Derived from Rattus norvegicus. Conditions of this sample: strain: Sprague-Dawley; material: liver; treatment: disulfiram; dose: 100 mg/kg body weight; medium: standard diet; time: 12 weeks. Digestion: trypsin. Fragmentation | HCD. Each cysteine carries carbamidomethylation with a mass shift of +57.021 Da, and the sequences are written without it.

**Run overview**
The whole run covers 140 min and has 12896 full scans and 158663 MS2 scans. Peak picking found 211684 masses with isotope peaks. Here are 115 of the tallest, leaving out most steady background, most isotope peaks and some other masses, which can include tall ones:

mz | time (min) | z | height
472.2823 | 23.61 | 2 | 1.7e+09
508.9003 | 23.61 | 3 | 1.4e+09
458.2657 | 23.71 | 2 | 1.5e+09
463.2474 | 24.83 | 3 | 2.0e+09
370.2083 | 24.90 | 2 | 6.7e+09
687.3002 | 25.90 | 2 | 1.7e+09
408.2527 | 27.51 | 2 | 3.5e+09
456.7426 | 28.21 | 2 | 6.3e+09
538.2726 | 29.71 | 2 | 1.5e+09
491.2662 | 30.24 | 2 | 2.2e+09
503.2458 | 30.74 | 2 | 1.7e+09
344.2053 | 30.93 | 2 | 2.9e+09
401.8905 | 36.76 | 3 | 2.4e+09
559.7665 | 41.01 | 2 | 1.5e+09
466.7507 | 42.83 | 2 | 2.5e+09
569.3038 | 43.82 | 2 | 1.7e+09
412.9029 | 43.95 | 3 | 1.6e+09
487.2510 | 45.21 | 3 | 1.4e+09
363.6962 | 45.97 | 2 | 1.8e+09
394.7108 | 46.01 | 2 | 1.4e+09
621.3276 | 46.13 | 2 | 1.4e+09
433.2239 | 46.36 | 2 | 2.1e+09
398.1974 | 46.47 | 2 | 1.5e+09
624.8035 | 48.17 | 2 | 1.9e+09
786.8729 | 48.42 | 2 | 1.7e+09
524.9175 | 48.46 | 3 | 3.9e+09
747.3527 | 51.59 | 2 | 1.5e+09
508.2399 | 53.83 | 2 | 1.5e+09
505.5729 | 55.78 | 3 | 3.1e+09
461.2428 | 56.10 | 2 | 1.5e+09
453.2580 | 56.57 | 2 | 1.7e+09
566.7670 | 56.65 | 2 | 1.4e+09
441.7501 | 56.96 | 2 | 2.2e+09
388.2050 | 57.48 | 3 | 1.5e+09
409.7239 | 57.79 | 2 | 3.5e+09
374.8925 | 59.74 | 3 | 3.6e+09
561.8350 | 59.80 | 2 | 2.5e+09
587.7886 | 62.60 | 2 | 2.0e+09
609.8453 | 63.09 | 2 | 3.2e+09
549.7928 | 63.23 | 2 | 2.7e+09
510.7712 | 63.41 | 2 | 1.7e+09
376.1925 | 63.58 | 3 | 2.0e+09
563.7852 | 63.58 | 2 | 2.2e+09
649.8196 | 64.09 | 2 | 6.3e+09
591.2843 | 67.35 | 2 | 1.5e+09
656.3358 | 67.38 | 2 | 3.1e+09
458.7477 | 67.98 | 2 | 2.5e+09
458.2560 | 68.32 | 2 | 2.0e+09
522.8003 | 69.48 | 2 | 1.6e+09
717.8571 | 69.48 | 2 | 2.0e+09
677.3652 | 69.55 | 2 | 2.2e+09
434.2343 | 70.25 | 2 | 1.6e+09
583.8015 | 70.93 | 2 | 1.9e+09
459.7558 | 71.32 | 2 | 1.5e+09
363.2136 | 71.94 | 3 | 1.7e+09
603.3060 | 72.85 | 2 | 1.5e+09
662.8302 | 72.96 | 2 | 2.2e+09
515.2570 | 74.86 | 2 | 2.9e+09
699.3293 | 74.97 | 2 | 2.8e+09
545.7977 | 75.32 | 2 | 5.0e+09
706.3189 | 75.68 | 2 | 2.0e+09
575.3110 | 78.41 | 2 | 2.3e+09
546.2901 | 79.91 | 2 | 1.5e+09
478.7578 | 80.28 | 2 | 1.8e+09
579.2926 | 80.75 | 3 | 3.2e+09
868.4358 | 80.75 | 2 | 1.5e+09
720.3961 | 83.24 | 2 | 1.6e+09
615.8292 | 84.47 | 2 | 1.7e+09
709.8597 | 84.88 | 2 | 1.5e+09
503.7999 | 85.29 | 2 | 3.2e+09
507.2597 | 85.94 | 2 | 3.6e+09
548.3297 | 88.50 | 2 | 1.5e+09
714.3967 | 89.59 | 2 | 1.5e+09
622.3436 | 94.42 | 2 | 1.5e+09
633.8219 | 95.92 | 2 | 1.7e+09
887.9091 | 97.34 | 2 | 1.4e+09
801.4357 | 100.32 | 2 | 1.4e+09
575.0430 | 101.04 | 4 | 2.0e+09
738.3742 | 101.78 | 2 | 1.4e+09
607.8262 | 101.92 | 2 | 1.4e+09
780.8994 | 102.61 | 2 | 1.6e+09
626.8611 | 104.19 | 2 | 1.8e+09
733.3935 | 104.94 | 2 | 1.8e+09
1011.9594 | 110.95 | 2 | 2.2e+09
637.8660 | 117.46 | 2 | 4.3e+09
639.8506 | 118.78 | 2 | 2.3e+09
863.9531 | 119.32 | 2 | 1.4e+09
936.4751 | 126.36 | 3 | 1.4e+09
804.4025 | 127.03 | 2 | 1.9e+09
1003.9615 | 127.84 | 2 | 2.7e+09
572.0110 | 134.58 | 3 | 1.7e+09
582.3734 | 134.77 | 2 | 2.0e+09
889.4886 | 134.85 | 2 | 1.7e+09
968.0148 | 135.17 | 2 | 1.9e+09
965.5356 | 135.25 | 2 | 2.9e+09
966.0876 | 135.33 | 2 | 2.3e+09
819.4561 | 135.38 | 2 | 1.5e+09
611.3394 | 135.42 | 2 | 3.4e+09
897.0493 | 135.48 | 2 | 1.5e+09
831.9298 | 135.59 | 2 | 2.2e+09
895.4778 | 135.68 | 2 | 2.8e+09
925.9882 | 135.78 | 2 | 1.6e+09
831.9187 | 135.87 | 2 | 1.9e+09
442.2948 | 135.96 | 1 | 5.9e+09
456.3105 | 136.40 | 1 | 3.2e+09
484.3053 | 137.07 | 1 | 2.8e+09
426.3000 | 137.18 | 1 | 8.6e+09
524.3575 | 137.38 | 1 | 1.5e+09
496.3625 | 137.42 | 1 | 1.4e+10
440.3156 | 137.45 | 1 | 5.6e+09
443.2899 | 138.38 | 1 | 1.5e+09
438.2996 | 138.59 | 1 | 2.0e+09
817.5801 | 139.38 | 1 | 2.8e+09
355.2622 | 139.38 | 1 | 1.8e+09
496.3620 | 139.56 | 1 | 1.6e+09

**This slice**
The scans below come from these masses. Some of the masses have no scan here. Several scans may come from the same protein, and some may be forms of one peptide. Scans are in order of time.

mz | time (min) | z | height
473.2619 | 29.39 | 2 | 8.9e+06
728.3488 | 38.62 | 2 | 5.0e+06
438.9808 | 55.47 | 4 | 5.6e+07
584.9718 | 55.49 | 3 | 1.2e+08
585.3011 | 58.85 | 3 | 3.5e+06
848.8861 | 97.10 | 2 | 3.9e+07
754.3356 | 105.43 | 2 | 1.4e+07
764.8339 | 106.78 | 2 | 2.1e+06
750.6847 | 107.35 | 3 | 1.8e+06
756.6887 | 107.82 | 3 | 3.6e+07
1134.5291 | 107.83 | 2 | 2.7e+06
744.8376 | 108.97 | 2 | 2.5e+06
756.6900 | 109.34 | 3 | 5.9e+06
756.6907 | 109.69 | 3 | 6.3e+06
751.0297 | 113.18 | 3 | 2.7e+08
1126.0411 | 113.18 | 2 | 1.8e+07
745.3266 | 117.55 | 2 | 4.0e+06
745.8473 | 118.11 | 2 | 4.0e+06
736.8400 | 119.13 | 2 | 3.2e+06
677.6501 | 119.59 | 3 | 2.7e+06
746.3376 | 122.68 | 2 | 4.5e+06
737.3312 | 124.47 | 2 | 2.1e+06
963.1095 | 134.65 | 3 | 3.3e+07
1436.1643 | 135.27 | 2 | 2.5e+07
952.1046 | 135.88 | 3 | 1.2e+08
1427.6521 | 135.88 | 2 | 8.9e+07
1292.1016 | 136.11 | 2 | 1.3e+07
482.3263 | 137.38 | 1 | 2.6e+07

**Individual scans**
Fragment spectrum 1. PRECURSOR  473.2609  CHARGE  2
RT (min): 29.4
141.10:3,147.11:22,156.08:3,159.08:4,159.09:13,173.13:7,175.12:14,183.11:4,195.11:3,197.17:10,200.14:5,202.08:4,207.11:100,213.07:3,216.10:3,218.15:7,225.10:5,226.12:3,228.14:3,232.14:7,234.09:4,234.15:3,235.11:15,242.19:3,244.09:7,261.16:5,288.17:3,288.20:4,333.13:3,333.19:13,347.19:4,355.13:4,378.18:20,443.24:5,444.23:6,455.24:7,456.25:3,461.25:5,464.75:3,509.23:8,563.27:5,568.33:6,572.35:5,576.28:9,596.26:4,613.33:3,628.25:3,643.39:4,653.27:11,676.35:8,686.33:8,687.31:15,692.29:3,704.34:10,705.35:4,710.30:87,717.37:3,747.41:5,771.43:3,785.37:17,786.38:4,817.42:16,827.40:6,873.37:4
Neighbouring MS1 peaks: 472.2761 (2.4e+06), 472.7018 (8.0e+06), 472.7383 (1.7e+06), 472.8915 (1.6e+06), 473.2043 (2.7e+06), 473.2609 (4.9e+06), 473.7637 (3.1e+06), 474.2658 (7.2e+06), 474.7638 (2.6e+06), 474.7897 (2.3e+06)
Top hit: KIQN(+0.98)QWK, 98%
Peak annotations: y1 = 147.11; imm W = 159.09; b2 = 242.19; y2 = 333.19; y3-H2O = 443.24; y3-NH3 = 444.23; y3 = 461.25; parent-NH3++ = 464.75; y4 = 576.28; b5 = 613.33; y5-NH3 = 687.31; y5 = 704.34; y6 = 817.42

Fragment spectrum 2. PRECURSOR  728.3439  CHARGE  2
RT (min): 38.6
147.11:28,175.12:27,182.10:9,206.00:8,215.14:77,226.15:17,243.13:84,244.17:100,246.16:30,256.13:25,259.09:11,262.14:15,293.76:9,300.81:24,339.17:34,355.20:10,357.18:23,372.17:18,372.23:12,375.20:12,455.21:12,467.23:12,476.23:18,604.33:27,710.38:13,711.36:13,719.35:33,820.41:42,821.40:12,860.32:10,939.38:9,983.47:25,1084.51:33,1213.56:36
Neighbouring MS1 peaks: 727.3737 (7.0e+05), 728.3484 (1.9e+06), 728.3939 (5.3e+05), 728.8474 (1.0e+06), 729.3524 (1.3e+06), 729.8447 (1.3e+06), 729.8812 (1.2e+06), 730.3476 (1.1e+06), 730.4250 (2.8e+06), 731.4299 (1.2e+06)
Top hit: LEETYTN(+0.98)KDVDK, 98%
Peak annotations: y1 = 147.11; a2 = 215.14; b2 = 243.13; int EE = 259.09; y2 = 262.14; b3 = 372.17; b4-H2O = 455.21; y4 = 476.23; y5 = 604.33; y6 = 719.35; y7 = 820.41; y8 = 983.47; y9 = 1084.51; y10 = 1213.56

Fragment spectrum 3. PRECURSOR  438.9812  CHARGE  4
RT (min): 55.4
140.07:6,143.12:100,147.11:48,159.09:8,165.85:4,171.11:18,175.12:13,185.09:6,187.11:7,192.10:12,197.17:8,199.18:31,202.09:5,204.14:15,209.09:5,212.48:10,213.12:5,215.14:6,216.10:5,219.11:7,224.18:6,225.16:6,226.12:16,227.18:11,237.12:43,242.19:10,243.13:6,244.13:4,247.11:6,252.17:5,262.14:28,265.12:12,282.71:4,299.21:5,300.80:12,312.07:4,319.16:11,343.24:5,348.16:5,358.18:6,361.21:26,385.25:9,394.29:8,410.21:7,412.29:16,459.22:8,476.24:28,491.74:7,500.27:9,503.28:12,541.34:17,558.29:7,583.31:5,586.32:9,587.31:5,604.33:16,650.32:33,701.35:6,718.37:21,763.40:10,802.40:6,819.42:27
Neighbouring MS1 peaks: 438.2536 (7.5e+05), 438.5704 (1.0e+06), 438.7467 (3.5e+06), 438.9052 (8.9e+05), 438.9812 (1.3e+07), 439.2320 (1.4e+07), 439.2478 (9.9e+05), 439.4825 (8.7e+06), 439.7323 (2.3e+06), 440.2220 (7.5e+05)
Relative to scan 2, this peptide measures about 297.22 Da heavier. Recurring here: that scan's y1, y2, y4 and y5.
Top hit: GLKLEETYTNKDVDK, 99%
Peak annotations: a2 = 143.12; y1 = 147.11; b2 = 171.11; int LE-CO = 215.14; int TN = 216.10; int TY-CO = 237.12; int LK = 242.19; int LE = 243.13; y2-H2O = 244.13; int TY-H2O = 247.11; y2 = 262.14; int TY = 265.12; b3 = 299.21; y3 = 361.21; b4-H2O = 394.29; y7++ = 410.21; b4 = 412.29; int TNKD = 459.22; y4 = 476.24; y8++ = 491.74; int KLEE = 500.27; b5 = 541.34; y5-H2O = 586.32; y5 = 604.33; y6-NH3 = 701.35; y6 = 718.37; y7-NH3 = 802.40; y7 = 819.42

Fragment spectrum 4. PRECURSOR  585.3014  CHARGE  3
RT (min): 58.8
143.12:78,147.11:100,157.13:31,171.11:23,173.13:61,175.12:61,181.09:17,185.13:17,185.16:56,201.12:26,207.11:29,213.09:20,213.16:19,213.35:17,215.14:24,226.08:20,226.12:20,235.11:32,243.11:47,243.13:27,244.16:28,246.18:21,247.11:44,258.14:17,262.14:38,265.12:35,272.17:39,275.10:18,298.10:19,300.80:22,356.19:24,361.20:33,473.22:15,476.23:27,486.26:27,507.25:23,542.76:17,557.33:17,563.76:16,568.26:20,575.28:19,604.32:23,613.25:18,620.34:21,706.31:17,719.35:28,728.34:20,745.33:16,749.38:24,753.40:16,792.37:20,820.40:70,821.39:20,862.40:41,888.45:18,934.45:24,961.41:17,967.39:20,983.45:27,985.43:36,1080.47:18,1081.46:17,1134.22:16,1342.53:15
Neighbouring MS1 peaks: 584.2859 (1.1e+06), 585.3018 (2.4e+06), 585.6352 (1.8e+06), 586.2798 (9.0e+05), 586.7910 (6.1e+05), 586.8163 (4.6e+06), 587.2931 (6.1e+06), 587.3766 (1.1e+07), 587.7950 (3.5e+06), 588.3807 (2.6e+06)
Relative to scan 3, this peptide measures about 0.99 Da heavier. Shared peaks include that scan's b2, y1, y2, y3, y4 and y5. Moved by the same mass: that scan's y6 to 719.35, y7 to 820.40.
Top hit: GLKLEETYTN(+0.98)KDVDK, 99%
Peak annotations: a2 = 143.12; y1 = 147.11; b2 = 171.11; y2 = 262.14; y3 = 361.20; int LEET = 473.22; y4 = 476.23; y9++ = 542.76; y5 = 604.32; y6 = 719.35; y12++ = 728.34; b7-H2O = 753.40; y13++ = 792.37; y7 = 820.40; y8 = 983.45

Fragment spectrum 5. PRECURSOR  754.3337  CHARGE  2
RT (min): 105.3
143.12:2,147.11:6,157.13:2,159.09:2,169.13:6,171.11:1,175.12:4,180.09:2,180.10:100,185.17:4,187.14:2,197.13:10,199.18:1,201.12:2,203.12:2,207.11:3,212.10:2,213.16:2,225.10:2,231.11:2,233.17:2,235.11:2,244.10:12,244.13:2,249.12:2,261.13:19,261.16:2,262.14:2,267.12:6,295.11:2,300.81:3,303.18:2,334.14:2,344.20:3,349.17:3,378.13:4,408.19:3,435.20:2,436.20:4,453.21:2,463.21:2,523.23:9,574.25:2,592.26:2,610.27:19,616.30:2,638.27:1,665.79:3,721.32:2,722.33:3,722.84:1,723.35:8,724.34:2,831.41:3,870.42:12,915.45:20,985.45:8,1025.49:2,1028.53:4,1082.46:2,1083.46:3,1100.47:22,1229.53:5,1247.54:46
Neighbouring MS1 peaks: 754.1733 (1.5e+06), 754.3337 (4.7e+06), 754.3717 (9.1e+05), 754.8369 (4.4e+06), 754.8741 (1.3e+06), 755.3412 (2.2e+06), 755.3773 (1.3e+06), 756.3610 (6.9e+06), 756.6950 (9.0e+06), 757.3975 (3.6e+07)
Top hit: LM(+15.99)FN(+0.98)DFLSSSSDK, 99%
Peak annotations: y1 = 147.11; b2-CH4SO = 197.13; int LS = 201.12; int FL-CO = 233.17; y2-H2O = 244.13; b2 = 261.13; int FL = 261.16; y2 = 262.14; int M(+15.99)F-CO = 267.12; int M(+15.99)F = 295.11; b3-CH4SO = 344.20; y3 = 349.17; int FN(+0.98)D = 378.13; b3 = 408.19; y4 = 436.20; y5 = 523.23; b5-CH4SO = 574.25; y6-H2O = 592.26; y6 = 610.27; b6-CH4SO = 721.32; parent-CH4SO++ = 722.33; y7 = 723.35; y8 = 870.42; y10-H2O = 1082.46; y10 = 1100.47; y11-H2O = 1229.53; y11 = 1247.54

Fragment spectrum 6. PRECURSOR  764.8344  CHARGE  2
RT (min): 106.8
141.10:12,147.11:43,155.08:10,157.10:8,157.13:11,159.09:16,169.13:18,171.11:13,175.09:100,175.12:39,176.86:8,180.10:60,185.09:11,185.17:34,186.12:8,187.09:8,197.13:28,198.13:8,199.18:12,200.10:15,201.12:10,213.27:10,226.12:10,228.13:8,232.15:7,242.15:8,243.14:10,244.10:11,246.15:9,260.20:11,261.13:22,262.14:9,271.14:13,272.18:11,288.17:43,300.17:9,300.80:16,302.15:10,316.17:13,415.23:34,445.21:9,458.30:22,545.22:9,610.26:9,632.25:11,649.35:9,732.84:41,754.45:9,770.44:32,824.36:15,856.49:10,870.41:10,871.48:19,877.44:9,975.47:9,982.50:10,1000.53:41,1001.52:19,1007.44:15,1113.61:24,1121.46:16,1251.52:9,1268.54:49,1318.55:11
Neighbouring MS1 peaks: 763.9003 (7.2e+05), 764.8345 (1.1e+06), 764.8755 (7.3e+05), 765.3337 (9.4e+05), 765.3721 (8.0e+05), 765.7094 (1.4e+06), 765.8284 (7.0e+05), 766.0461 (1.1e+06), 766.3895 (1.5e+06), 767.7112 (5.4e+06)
Relative to scan 5, the neutral mass is about 21.00 Da heavier. Recurring here: that scan's b2, y1, y2, y6 and y8. Shifted by that mass: scan 5's y10 to 1121.46, y11 to 1268.54.
Top hit: LM(+15.99)FNDFLSSSSDK with a sodium ion in place of a proton (+21.982 Da); the site is not settled, 90%
Peak annotations: y1 = 147.11; b2-CH4SO = 197.13; b2 = 261.13; y2 = 262.14; y6 = 610.26; parent-CH4SO++ = 732.84; y8 = 870.41; y9 = 1007.44; y10 = 1121.46; y11-NH3 = 1251.52; y11 = 1268.54

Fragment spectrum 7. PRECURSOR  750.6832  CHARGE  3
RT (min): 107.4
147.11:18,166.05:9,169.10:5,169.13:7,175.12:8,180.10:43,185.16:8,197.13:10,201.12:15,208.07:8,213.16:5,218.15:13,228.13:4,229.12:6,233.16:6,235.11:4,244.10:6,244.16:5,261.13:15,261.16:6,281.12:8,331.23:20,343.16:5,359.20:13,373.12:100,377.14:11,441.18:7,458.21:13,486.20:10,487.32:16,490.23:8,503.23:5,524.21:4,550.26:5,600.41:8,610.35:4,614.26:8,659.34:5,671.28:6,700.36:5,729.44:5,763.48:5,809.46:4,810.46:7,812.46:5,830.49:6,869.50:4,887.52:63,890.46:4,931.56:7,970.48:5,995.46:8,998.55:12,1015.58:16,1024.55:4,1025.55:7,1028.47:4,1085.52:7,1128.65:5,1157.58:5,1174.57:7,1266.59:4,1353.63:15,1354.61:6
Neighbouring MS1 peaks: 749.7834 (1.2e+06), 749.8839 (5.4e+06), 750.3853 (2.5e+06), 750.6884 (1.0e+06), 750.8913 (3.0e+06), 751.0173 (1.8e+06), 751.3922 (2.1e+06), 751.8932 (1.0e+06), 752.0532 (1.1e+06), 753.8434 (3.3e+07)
Top hit: LM(+15.99)FNDFLSSSSDKQN(-17.03)NLYK, 15%; or LM(+15.99)FNDFLSSSSDKQNN(-17.03)LYK, 15%; or LM(+15.99)FNDFLSSSSDKQ(-17.03)NNLYK, 10%
Localization is not certain.
Peak annotations, taking the likeliest candidate: y1 = 147.11; b2-CH4SO = 197.13; b2 = 261.13; y7 = 890.46; y17++ = 995.46; y11 = 1266.59; y12 = 1353.63

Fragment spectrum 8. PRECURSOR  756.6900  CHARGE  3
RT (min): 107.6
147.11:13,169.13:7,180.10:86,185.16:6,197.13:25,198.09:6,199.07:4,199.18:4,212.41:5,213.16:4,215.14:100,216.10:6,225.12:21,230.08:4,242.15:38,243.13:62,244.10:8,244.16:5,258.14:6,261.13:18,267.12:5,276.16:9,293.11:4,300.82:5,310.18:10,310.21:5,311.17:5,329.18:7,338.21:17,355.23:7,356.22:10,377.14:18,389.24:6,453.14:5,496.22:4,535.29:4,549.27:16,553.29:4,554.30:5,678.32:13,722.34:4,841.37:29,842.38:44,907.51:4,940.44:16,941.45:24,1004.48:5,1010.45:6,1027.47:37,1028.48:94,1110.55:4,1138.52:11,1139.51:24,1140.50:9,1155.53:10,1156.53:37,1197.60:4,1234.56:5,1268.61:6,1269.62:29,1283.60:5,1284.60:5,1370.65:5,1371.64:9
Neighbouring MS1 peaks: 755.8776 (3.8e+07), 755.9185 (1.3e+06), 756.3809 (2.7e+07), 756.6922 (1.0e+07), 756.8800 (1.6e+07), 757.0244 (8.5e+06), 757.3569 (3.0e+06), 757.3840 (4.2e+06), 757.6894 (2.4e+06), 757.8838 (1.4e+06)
Top hit: LM(+15.99)FNDFLSSSSDKQNN(+0.98)LYK, 30%; or LM(+15.99)FNDFLSSSSDKQN(+0.98)NLYK, 25%; or LM(+15.99)FNDFLSSSSDKQ(+0.98)NNLYK, 15%
Localization is not certain.
Peak annotations, taking the likeliest candidate: y1 = 147.11; b2-CH4SO = 197.13; b2 = 261.13; y2 = 310.18; y17++ = 1004.48; y9 = 1110.55; b10-H2O = 1140.50; y11 = 1284.60; y12 = 1371.64

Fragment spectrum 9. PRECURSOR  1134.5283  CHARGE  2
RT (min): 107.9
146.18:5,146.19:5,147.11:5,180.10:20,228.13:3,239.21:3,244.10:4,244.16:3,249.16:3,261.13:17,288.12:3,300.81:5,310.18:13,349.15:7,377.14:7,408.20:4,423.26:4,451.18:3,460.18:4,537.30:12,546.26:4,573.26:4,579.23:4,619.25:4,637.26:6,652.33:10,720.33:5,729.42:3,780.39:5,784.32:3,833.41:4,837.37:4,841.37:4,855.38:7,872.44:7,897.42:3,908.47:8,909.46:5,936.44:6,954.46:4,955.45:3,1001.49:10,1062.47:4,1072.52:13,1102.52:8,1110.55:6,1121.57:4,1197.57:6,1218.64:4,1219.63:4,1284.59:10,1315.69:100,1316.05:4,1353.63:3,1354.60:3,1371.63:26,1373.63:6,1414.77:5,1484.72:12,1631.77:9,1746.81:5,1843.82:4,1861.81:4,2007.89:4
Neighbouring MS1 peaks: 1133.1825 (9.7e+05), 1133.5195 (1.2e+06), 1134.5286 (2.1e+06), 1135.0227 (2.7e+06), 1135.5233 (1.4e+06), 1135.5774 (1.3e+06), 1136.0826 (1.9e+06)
Relative to scan 5, this peptide measures about 760.39 Da heavier. Recurring here: that scan's b2, b3 and y1. Moved by the same mass: that scan's y11 to 2007.89 (y17 here).
Top hit: LM(+15.99)FNDFLSSSSDKQN(+0.98)NLYK, 95%
Peak annotations: y1 = 147.11; b2 = 261.13; y2 = 310.18; int FND = 377.14; b3 = 408.20; y3 = 423.26; y4 = 537.30; b5-CH4SO = 573.26; b5-H2O = 619.25; b5 = 637.26; y5 = 652.33; b6-CH4SO = 720.33; y6 = 780.39; b7 = 897.42; y7 = 908.47; y9 = 1110.55; y10 = 1197.57; y11 = 1284.59; y12-H2O = 1353.63; y12-NH3 = 1354.60; y12 = 1371.63; y13 = 1484.72; y14 = 1631.77; y15 = 1746.81; y16-NH3 = 1843.82; y17 = 2007.89

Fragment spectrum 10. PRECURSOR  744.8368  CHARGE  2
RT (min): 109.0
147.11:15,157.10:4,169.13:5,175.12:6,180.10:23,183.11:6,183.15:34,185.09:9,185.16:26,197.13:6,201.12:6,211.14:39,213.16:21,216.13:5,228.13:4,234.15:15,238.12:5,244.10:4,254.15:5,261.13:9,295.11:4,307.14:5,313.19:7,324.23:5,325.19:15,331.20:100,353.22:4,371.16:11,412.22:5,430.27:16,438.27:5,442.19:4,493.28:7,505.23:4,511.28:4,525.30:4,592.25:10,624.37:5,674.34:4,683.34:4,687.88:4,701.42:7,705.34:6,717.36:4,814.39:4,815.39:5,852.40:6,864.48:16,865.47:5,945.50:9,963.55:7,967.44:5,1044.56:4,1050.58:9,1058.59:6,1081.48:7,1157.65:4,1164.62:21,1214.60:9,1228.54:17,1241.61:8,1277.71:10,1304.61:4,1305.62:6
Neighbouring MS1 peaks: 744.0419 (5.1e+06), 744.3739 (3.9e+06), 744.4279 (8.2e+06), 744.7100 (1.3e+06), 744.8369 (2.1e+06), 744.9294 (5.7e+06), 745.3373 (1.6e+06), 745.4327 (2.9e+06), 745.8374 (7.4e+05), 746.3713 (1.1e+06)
Top hit: LM(+15.99)FNDFLSSSSD(-18.01)K, 15%; or LM(+15.99)FNDFLSS(-18.01)SSDK, 5%; or LM(+15.99)FNDFLSSS(-18.01)SDK, 5%; or LM(+15.99)FNDFLSSSS(-18.01)DK, 5%
Localization is not certain.
Peak annotations, taking the likeliest candidate: y1 = 147.11; b2-CH4SO = 197.13; b2 = 261.13; y5 = 505.23; y6 = 592.25; y7 = 705.34; y8 = 852.40; y9 = 967.44; y10 = 1081.48; y11 = 1228.54

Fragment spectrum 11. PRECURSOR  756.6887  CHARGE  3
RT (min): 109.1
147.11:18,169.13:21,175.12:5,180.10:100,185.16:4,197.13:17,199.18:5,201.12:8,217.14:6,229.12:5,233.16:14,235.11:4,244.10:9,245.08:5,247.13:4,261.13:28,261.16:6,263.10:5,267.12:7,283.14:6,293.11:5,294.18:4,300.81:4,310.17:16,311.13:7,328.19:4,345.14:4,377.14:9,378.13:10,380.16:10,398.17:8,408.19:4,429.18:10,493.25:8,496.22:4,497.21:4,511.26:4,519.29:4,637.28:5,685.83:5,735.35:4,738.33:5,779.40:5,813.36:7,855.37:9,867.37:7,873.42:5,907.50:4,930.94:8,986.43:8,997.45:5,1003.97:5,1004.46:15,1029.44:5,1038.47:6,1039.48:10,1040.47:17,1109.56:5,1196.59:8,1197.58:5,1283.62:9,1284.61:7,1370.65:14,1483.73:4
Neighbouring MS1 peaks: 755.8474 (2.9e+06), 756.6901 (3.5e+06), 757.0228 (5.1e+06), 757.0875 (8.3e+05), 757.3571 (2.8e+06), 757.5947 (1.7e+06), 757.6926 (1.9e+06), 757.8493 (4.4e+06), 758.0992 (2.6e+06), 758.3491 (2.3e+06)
Same neutral mass as scan 9, at another charge. A modification may sit on another residue here, which would move the fragments between the two sites. Recurring here: scan 9's b2, b3, y1 and y2.
Top hit: LM(+15.99)FN(+0.98)DFLSSSSDKQNNLYK, 98%
Peak annotations: y1 = 147.11; b2-CH4SO = 197.13; b2 = 261.13; y2 = 310.17; int FN(+0.98)D = 378.13; b3 = 408.19; y4-H2O = 519.29; y12++ = 685.83; parent-CH4SO+++ = 735.35; y6 = 779.40; y15++ = 873.42; y7 = 907.50; y16++ = 930.94; y17++ = 1004.46; y9 = 1109.56; y10 = 1196.59; y11 = 1283.62; y12 = 1370.65; y13 = 1483.73

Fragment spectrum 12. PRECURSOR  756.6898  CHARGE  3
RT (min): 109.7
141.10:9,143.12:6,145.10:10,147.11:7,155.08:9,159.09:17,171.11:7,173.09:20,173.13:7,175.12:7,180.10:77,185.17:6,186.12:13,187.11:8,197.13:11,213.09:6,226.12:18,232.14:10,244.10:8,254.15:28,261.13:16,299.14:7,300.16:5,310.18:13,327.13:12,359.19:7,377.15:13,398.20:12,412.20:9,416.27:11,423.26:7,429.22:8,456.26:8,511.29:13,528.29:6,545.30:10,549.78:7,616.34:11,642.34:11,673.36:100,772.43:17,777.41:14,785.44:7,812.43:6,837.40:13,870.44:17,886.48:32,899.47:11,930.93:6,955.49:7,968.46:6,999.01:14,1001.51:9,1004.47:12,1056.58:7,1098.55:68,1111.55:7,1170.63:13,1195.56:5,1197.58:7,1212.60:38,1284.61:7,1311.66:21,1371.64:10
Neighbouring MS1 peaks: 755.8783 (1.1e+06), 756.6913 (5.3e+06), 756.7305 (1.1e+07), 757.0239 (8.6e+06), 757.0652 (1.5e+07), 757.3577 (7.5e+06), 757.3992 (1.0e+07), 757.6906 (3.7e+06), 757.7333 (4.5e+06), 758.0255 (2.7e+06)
Top hit: LM(+15.99)FNDFLSSSSDKQNN(+0.98)LYK, 40%; or LM(+15.99)FNDFLSSSSDKQN(+0.98)NLYK, 30%; or LM(+15.99)FNDFLSSSSDKQ(+0.98)NNLYK, 20%
Localization is not certain.
Peak annotations, taking the likeliest candidate: y1 = 147.11; b2-CH4SO = 197.13; b2 = 261.13; y2 = 310.18; y3 = 423.26; y16++ = 930.93; y17++ = 1004.47; y10 = 1197.58; y11 = 1284.61; y12 = 1371.64

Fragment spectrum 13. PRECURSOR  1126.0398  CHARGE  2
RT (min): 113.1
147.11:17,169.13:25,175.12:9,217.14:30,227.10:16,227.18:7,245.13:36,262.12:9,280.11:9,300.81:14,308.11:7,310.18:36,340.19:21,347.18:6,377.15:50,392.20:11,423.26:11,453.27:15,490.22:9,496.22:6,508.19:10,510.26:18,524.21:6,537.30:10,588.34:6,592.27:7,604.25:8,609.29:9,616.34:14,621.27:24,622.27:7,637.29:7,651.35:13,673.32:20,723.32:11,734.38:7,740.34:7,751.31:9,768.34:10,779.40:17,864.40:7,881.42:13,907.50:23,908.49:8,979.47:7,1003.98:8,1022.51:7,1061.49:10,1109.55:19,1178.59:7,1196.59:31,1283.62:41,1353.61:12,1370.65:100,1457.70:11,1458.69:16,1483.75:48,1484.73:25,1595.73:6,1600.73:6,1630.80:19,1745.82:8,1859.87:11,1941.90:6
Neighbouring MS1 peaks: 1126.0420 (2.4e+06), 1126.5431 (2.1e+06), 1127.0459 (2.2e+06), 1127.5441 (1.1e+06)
Relative to scan 9, this peptide measures about 16.98 Da lighter. Shared peaks include scan 9's y1, y2, y3 and y4.
Top hit: LMFNDFLSSSSDKQNNLYK, 99%
Peak annotations: y1 = 147.11; a2 = 217.14; b2 = 245.13; int FN = 262.12; y2 = 310.18; int FND = 377.15; b3 = 392.20; y3 = 423.26; int MFND = 508.19; int FNDF = 524.21; y4 = 537.30; b5-NH3 = 604.25; b5 = 621.27; y5 = 651.35; a6 = 740.34; b6-NH3 = 751.31; b6 = 768.34; y6 = 779.40; b7-NH3 = 864.40; b7 = 881.42; y7 = 907.50; y17++ = 1003.98; y8 = 1022.51; y9 = 1109.55; y10-H2O = 1178.59; y10 = 1196.59; y11 = 1283.62; y12-NH3 = 1353.61; y12 = 1370.65; y13 = 1483.75; b14 = 1600.73; y14 = 1630.80; y15 = 1745.82; y16 = 1859.87; b17 = 1941.90

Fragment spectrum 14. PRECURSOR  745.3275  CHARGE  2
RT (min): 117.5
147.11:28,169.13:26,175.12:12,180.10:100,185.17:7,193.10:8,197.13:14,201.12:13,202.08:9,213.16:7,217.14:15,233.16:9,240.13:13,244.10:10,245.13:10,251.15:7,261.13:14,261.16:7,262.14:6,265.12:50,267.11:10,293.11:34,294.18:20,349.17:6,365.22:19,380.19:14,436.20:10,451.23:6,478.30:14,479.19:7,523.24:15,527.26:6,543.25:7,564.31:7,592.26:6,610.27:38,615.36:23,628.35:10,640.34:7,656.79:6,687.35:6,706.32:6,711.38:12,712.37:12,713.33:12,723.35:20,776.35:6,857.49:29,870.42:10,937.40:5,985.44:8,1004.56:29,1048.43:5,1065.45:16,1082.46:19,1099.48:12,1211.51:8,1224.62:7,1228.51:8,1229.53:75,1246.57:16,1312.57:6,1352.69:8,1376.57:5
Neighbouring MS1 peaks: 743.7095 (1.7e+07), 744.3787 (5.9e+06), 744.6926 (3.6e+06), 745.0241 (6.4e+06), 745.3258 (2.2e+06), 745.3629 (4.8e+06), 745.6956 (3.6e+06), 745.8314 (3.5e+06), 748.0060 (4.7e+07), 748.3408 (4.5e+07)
Top hit: none found

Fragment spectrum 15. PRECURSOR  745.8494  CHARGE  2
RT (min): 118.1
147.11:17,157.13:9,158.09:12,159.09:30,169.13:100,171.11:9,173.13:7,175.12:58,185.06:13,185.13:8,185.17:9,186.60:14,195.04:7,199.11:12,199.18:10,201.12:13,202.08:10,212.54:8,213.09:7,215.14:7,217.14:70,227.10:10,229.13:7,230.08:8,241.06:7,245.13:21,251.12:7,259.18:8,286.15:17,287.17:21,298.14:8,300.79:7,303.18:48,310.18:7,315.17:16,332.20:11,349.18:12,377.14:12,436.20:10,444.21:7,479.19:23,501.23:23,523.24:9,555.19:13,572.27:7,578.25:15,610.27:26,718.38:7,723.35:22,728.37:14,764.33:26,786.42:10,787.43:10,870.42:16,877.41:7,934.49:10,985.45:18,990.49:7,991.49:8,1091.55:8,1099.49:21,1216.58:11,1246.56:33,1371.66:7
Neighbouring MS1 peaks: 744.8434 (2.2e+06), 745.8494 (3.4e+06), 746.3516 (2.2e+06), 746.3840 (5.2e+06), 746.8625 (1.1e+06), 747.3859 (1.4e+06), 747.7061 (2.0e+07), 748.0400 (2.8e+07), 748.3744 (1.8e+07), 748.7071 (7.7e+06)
Against scan 13, the neutral mass is about 760.38 Da lighter. The peaks in common include scan 13's b2 and y1. Shifted by that mass: scan 13's y10 to 436.20 (y4 here), y11 to 523.24 (y5 here), y12 to 610.27 (y6 here), y13 to 723.35 (y7 here), y14 to 870.42 (y8 here).
Top hit: LMFNDFLSSSSDK, 99%
Peak annotations: y1 = 147.11; a2 = 217.14; b2 = 245.13; int FND = 377.14; y4 = 436.20; y5 = 523.24; y6 = 610.27; y7 = 723.35; y8 = 870.42; y9 = 985.45; y10 = 1099.49; y11 = 1246.56

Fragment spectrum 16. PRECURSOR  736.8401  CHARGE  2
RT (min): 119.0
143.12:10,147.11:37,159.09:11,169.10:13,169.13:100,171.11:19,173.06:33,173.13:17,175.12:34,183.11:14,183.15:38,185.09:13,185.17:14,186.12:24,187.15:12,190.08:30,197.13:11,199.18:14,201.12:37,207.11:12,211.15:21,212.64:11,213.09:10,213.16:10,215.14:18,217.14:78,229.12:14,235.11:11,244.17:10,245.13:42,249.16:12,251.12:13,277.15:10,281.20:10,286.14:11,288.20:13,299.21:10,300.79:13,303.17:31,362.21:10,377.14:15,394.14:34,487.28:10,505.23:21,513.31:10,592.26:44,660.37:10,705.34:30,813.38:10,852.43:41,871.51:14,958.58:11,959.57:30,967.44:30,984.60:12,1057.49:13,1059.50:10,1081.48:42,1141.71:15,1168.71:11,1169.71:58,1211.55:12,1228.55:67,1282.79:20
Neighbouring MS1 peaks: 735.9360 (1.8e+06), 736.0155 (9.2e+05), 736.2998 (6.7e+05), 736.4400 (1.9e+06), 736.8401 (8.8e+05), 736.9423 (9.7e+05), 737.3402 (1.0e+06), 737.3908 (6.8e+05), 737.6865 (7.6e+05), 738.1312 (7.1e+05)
Top hit: LMFNDFLSSSSD(-18.01)K, 40%; or LMFNDFLSS(-18.01)SSDK, 15%; or LMFNDFLSSSS(-18.01)DK, 15%; or LMFNDFLSSS(-18.01)SDK, 15%
Localization is not certain.
Peak annotations, taking the likeliest candidate: y1 = 147.11; a2 = 217.14; b2 = 245.13; int FND = 377.14; y5 = 505.23; y6 = 592.26; y7 = 705.34; y9 = 967.44; y10 = 1081.48; y11 = 1228.55

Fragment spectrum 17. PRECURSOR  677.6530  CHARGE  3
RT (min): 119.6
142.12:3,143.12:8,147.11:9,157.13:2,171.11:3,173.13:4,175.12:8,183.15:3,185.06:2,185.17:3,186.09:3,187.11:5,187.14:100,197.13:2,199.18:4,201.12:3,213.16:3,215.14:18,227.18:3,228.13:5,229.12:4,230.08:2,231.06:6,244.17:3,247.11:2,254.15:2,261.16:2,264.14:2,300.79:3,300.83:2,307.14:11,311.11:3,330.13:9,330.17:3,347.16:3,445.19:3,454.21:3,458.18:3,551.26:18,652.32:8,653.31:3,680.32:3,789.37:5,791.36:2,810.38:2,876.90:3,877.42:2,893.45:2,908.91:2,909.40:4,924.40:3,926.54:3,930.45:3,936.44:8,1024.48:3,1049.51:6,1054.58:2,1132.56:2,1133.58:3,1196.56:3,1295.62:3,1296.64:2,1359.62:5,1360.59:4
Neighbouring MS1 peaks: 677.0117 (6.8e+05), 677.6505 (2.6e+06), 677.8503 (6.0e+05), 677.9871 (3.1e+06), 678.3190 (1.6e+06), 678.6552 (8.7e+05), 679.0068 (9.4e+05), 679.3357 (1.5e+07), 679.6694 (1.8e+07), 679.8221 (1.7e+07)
Top hit: TLDDVQYM(+15.99)IFHTPFCK, 99%
Peak annotations: y1 = 147.11; a2 = 187.14; b2-H2O = 197.13; int LD-CO = 201.12; b2 = 215.14; int VQ = 228.13; int LD = 229.12; int DD = 231.06; y2 = 307.14; int YM(+15.99) = 311.11; int DDV = 330.13; b3 = 330.17; b4 = 445.19; y3 = 454.21; y4 = 551.26; y5 = 652.32; y10++ = 680.32; y6 = 789.37; y14-CH4SO++ = 876.90; y14++ = 908.91; y7 = 936.44; y9-CH4SO = 1132.56; y9 = 1196.56; y10-CH4SO = 1295.62; y10 = 1359.62

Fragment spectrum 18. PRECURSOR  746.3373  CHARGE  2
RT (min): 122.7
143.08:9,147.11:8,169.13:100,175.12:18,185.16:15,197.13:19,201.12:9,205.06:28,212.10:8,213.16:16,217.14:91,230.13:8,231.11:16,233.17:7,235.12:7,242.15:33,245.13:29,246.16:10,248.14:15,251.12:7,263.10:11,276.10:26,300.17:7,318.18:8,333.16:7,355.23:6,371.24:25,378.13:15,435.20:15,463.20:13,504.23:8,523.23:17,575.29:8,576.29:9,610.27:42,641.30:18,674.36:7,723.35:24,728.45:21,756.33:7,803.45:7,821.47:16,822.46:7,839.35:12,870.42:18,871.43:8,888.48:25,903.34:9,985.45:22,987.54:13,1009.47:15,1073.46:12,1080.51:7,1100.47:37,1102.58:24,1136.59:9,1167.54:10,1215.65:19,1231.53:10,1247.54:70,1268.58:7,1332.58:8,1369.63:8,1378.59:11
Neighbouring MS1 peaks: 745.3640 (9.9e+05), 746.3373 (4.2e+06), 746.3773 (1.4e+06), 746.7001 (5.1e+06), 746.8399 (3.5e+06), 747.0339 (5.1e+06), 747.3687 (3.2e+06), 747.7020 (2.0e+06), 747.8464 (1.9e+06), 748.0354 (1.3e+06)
Compared with scan 15, this peptide measures about 0.98 Da heavier. Shared peaks include that scan's b2, y1, y5, y6, y7, y8 and y9. Shifted by that mass: that scan's y10 to 1100.47, y11 to 1247.54.
Top hit: LMFN(+0.98)DFLSSSSDK, 99%
Peak annotations: y1 = 147.11; a2 = 217.14; b2 = 245.13; int FN(+0.98)D = 378.13; y5 = 523.23; y6 = 610.27; y7 = 723.35; y8 = 870.42; y9 = 985.45; y10 = 1100.47; y11 = 1247.54; y12 = 1378.59

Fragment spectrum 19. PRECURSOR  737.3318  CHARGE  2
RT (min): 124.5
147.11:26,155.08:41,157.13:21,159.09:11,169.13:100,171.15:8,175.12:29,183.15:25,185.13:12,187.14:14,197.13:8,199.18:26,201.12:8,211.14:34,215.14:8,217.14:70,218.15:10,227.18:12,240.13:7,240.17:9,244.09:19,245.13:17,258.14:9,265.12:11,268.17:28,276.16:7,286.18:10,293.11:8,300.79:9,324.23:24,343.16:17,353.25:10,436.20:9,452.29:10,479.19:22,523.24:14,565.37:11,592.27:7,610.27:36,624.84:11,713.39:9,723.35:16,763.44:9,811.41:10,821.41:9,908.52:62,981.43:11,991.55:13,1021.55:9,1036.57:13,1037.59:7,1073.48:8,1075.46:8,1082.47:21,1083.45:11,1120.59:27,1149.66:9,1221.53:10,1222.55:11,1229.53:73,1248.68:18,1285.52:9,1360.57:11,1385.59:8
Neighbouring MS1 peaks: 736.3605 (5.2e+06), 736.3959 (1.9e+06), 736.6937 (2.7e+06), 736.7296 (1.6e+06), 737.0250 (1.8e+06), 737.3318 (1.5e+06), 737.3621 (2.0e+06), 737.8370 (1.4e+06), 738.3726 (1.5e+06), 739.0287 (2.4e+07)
Compared with scan 15, this peptide measures about 17.04 Da lighter. Recurring here: scan 15's b2, y1, y4, y5, y6 and y7. Moved by the same mass: scan 15's y10 to 1082.47, y11 to 1229.53.
Top hit: LMFN(-17.03)DFLSSSSDK, 70%
Peak annotations: y1 = 147.11; a2 = 217.14; b2 = 245.13; y4 = 436.20; y5 = 523.24; y6 = 610.27; y7 = 723.35; y10 = 1082.47; y11 = 1229.53; y12 = 1360.57

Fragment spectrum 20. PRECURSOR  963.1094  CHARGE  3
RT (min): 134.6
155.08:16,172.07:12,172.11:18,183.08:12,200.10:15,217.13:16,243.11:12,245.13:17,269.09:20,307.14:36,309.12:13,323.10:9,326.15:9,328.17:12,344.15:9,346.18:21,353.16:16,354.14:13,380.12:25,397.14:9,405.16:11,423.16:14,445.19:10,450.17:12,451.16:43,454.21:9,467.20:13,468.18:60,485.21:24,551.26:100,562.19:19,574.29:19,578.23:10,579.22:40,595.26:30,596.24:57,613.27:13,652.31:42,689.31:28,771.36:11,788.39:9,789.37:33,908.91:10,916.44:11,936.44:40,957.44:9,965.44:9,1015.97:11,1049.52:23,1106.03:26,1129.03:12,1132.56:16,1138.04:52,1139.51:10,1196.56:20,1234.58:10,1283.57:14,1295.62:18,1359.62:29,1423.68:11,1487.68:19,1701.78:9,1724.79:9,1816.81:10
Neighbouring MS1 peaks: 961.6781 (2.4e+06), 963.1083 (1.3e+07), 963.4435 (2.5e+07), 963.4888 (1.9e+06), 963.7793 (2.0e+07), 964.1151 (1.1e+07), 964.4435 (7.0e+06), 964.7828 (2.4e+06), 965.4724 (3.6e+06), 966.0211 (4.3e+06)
Against scan 17, this peptide measures about 856.37 Da heavier. The peaks in common include that scan's y3, y4, y5, y6, y7, y9, y10 and y14++.
Top hit: QAGNNQPFTLDDVQYM(+15.99)IFHTPFCK, 99%
Peak annotations: int GN = 172.07; a2 = 172.11; b2-NH3 = 183.08; b2 = 200.10; int PF-CO = 217.13; int NQ = 243.11; int PF = 245.13; y2 = 307.14; int PFT-H2O = 328.17; int LDD = 344.15; int PFT = 346.18; b4-H2O = 353.16; b4-NH3 = 354.14; int PFC = 405.16; int TLDD = 445.19; y3 = 454.21; b5-H2O = 467.20; b5-NH3 = 468.18; b5 = 485.21; y4 = 551.26; int PFTLD = 574.29; b6-H2O = 595.26; b6-NH3 = 596.24; b6 = 613.27; y5 = 652.31; int PFTLDD = 689.31; y6-H2O = 771.36; y6 = 789.37; y14++ = 908.91; y7 = 936.44; parent-NH3+++ = 957.44; y15++ = 965.44; y16++ = 1015.97; y8 = 1049.52; y18-CH4SO++ = 1106.03; y18-H2O++ = 1129.03; y9-CH4SO = 1132.56; y18++ = 1138.04; y9 = 1196.56; b12-H2O = 1283.57; y10-CH4SO = 1295.62; y10 = 1359.62; y11-CH4SO = 1423.68; y11 = 1487.68; y13 = 1701.78; y14 = 1816.81

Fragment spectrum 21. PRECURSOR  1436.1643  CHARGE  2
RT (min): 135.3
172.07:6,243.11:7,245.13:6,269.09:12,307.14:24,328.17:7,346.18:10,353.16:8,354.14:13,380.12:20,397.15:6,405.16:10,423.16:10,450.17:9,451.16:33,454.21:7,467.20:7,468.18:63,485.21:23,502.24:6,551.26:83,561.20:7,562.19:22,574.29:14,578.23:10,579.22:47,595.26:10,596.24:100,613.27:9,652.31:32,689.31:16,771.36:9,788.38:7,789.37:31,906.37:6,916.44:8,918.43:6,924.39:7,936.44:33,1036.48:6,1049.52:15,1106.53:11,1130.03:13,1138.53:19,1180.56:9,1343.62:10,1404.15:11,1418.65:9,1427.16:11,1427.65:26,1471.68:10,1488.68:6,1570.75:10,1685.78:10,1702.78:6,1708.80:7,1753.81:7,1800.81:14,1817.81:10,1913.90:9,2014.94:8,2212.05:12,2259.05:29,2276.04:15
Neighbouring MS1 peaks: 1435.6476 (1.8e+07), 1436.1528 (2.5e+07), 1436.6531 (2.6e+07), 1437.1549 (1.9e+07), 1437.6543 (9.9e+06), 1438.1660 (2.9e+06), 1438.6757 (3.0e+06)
Relative to scan 20, this peptide measures about 15.99 Da lighter. Shared peaks include scan 20's b6, y2, y3, y4, y5, y6, y7 and y8. Shifted by that mass: that scan's y9 to 1180.56, y10 to 1343.62, y11 to 1471.68, y13 to 1685.78, y14 to 1800.81.
Top hit: QAGNNQPFTLDDVQYMIFHTPFCK, 99%
Peak annotations: int GN = 172.07; int NQ = 243.11; int PF = 245.13; y2 = 307.14; int PFT-H2O = 328.17; int PFT = 346.18; b4-H2O = 353.16; b4-NH3 = 354.14; int PFC = 405.16; y3 = 454.21; b5-H2O = 467.20; b5-NH3 = 468.18; b5 = 485.21; y4 = 551.26; int PFTLD = 574.29; b6-H2O = 595.26; b6-NH3 = 596.24; b6 = 613.27; y5 = 652.31; int PFTLDD = 689.31; y6-H2O = 771.36; y6 = 789.37; y7-H2O = 918.43; y7 = 936.44; y8 = 1049.52; y18++ = 1130.03; y9 = 1180.56; y10 = 1343.62; parent-H2O++ = 1427.16; parent-NH3++ = 1427.65; y11 = 1471.68; y12 = 1570.75; y13 = 1685.78; y14 = 1800.81; y15 = 1913.90; y16 = 2014.94; y18 = 2259.05

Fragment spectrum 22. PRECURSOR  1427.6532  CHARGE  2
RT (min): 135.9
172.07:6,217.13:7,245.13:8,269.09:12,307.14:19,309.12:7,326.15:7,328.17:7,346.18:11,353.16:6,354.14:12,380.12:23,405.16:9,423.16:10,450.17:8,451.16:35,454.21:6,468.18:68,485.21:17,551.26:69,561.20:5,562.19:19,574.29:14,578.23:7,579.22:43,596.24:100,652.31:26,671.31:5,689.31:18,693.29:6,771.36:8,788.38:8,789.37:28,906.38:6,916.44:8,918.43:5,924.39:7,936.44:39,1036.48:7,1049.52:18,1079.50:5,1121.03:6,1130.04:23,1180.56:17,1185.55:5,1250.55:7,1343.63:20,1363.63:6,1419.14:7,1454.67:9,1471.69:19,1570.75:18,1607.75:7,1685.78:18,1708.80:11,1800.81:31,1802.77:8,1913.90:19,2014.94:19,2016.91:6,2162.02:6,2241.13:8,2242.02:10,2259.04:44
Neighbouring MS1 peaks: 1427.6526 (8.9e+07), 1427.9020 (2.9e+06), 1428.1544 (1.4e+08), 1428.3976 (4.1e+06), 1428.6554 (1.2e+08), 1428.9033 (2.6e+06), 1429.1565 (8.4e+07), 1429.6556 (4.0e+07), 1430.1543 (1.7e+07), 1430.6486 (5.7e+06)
Relative to scan 21, the neutral mass is about 17.02 Da lighter. The peaks in common include that scan's y11, y12, y13, y14, y15, y16, y18 and y18++. Moved by the same mass: scan 21's b5 to 468.18, b6 to 596.24.
Top hit: (-17.03)-QAGNNQPFTLDDVQYMIFHTPFCK, 99%
Peak annotations: int GN = 172.07; int PF-CO = 217.13; int PF = 245.13; y2 = 307.14; a4 = 326.15; int PFT-H2O = 328.17; int PFT = 346.18; b4 = 354.14; int PFC = 405.16; b5-H2O = 450.17; b5-NH3 = 451.16; y3 = 454.21; b5 = 468.18; y4 = 551.26; int PFTLD = 574.29; b6-H2O = 578.23; b6-NH3 = 579.22; b6 = 596.24; y5 = 652.31; int PFTLDD = 689.31; b7 = 693.29; y6-H2O = 771.36; y6 = 789.37; y7-H2O = 918.43; b9-NH3 = 924.39; y7 = 936.44; b10-H2O = 1036.48; y8 = 1049.52; y18-H2O++ = 1121.03; y18++ = 1130.04; y9 = 1180.56; y19-NH3++ = 1185.55; y10 = 1343.63; y23-NH3++ = 1363.63; parent-NH3++ = 1419.14; y11-NH3 = 1454.67; y11 = 1471.69; y12 = 1570.75; y13 = 1685.78; y14 = 1800.81; y15 = 1913.90; y16 = 2014.94; y17 = 2162.02; y18-NH3 = 2242.02; y18 = 2259.04

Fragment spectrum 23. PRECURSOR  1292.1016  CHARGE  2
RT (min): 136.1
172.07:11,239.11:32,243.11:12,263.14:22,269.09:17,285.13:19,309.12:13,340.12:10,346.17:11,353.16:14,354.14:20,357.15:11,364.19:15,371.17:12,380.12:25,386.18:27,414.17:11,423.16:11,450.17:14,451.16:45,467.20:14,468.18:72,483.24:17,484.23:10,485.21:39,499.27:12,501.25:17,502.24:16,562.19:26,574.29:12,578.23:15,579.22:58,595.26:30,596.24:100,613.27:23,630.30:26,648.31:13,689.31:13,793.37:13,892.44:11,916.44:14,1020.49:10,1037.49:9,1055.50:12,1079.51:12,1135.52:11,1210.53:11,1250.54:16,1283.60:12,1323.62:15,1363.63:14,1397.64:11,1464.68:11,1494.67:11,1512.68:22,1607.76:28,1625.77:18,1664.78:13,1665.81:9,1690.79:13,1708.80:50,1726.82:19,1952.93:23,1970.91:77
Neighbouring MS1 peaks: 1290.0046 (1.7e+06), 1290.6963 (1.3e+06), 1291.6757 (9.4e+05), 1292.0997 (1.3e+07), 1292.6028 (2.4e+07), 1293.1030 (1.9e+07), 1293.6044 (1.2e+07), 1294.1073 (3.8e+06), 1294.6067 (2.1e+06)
Compared with scan 21, this peptide measures about 288.13 Da lighter. Shared peaks include scan 21's b5 and b6. Moved by the same mass: scan 21's y4 to 263.14 (y2 here), y5 to 364.19 (y3 here), y6 to 501.25 (y4 here), y7 to 648.31 (y5 here), y9 to 892.44 (y7 here).
Top hit: QAGNNQPFTLDDVQYMIFHTPF, 99%
Peak annotations: int GN = 172.07; b3-H2O = 239.11; int NQ = 243.11; y2 = 263.14; int FH = 285.13; y3-H2O = 346.17; b4-H2O = 353.16; b4-NH3 = 354.14; int NNQ = 357.15; y3 = 364.19; b4 = 371.17; int FHT = 386.18; int GNNQ = 414.17; b5-H2O = 467.20; b5-NH3 = 468.18; y4-H2O = 483.24; b5 = 485.21; int IFHT = 499.27; y4 = 501.25; int PFTLD = 574.29; b6-H2O = 595.26; b6-NH3 = 596.24; b6 = 613.27; y5-H2O = 630.30; y5 = 648.31; int PFTLDD = 689.31; y7 = 892.44; y8-H2O = 1037.49; y8 = 1055.50; y11 = 1397.64; y12-H2O = 1494.67; y12 = 1512.68; y13-H2O = 1607.76; y13 = 1625.77; y14-H2O = 1708.80; y14 = 1726.82; y16-H2O = 1952.93; y16 = 1970.91

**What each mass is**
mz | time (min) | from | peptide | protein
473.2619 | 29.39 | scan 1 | KIQN(+0.98)QWK | Hmgcs2
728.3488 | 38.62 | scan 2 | LEETYTN(+0.98)KDVDK | Hmgcs2
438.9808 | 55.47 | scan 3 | GLKLEETYTNKDVDK | Hmgcs2
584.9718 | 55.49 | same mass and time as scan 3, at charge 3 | GLKLEETYTNKDVDK | Hmgcs2
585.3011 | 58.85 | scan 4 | GLKLEETYTN(+0.98)KDVDK | Hmgcs2
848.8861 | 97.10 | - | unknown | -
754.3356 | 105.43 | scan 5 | LM(+15.99)FN(+0.98)DFLSSSSDK | Hmgcs2
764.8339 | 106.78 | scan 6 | LM(+15.99)FNDFLSSSSDK with a sodium ion in place of a proton (+21.982 Da); the site is not settled | Hmgcs2
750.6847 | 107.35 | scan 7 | LM(+15.99)FNDFLSSSSDKQN(-17.03)NLYK (only a guess) | Hmgcs2, if the peptide is right
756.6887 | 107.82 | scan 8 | LM(+15.99)FNDFLSSSSDKQNN(+0.98)LYK (only a guess) | Hmgcs2, if the peptide is right
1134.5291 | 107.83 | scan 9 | LM(+15.99)FNDFLSSSSDKQN(+0.98)NLYK | Hmgcs2
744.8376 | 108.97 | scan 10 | LM(+15.99)FNDFLSSSSD(-18.01)K (only a guess) | Hmgcs2, if the peptide is right
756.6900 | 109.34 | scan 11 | LM(+15.99)FN(+0.98)DFLSSSSDKQNNLYK | Hmgcs2
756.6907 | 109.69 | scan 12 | LM(+15.99)FNDFLSSSSDKQNN(+0.98)LYK (site uncertain) | Hmgcs2
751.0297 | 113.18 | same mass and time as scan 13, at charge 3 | LMFNDFLSSSSDKQNNLYK | Hmgcs2
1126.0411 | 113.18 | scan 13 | LMFNDFLSSSSDKQNNLYK | Hmgcs2
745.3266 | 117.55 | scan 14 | unknown | -
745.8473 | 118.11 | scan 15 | LMFNDFLSSSSDK | Hmgcs2
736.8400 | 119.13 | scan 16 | LMFNDFLSSSSD(-18.01)K (site uncertain) | Hmgcs2
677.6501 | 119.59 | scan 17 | TLDDVQYM(+15.99)IFHTPFCK | Hmgcs2
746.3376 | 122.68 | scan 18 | LMFN(+0.98)DFLSSSSDK | Hmgcs2
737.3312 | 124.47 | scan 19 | LMFN(-17.03)DFLSSSSDK (uncertain) | Hmgcs2, if the peptide is right
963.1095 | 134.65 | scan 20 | QAGNNQPFTLDDVQYM(+15.99)IFHTPFCK | Hmgcs2
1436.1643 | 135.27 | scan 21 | QAGNNQPFTLDDVQYMIFHTPFCK | Hmgcs2
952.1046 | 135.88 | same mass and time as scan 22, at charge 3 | (-17.03)-QAGNNQPFTLDDVQYMIFHTPFCK | Hmgcs2
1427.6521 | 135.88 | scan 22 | (-17.03)-QAGNNQPFTLDDVQYMIFHTPFCK | Hmgcs2
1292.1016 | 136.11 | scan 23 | QAGNNQPFTLDDVQYMIFHTPF | Hmgcs2
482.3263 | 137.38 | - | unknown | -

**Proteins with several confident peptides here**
- Scans 1, 2, 3, 4, 5, 6, 9, 11, 12, 13, 15, 16, 17, 18, 20, 21, 22 and 23: 8 peptides of Hydroxymethylglutaryl-CoA synthase, mitochondrial (Hmgcs2, P22791). These scans cover residues 276-306, 315-333 and 340-354 of its 508 residues. Scans 7, 8, 10 and 19 may belong here too.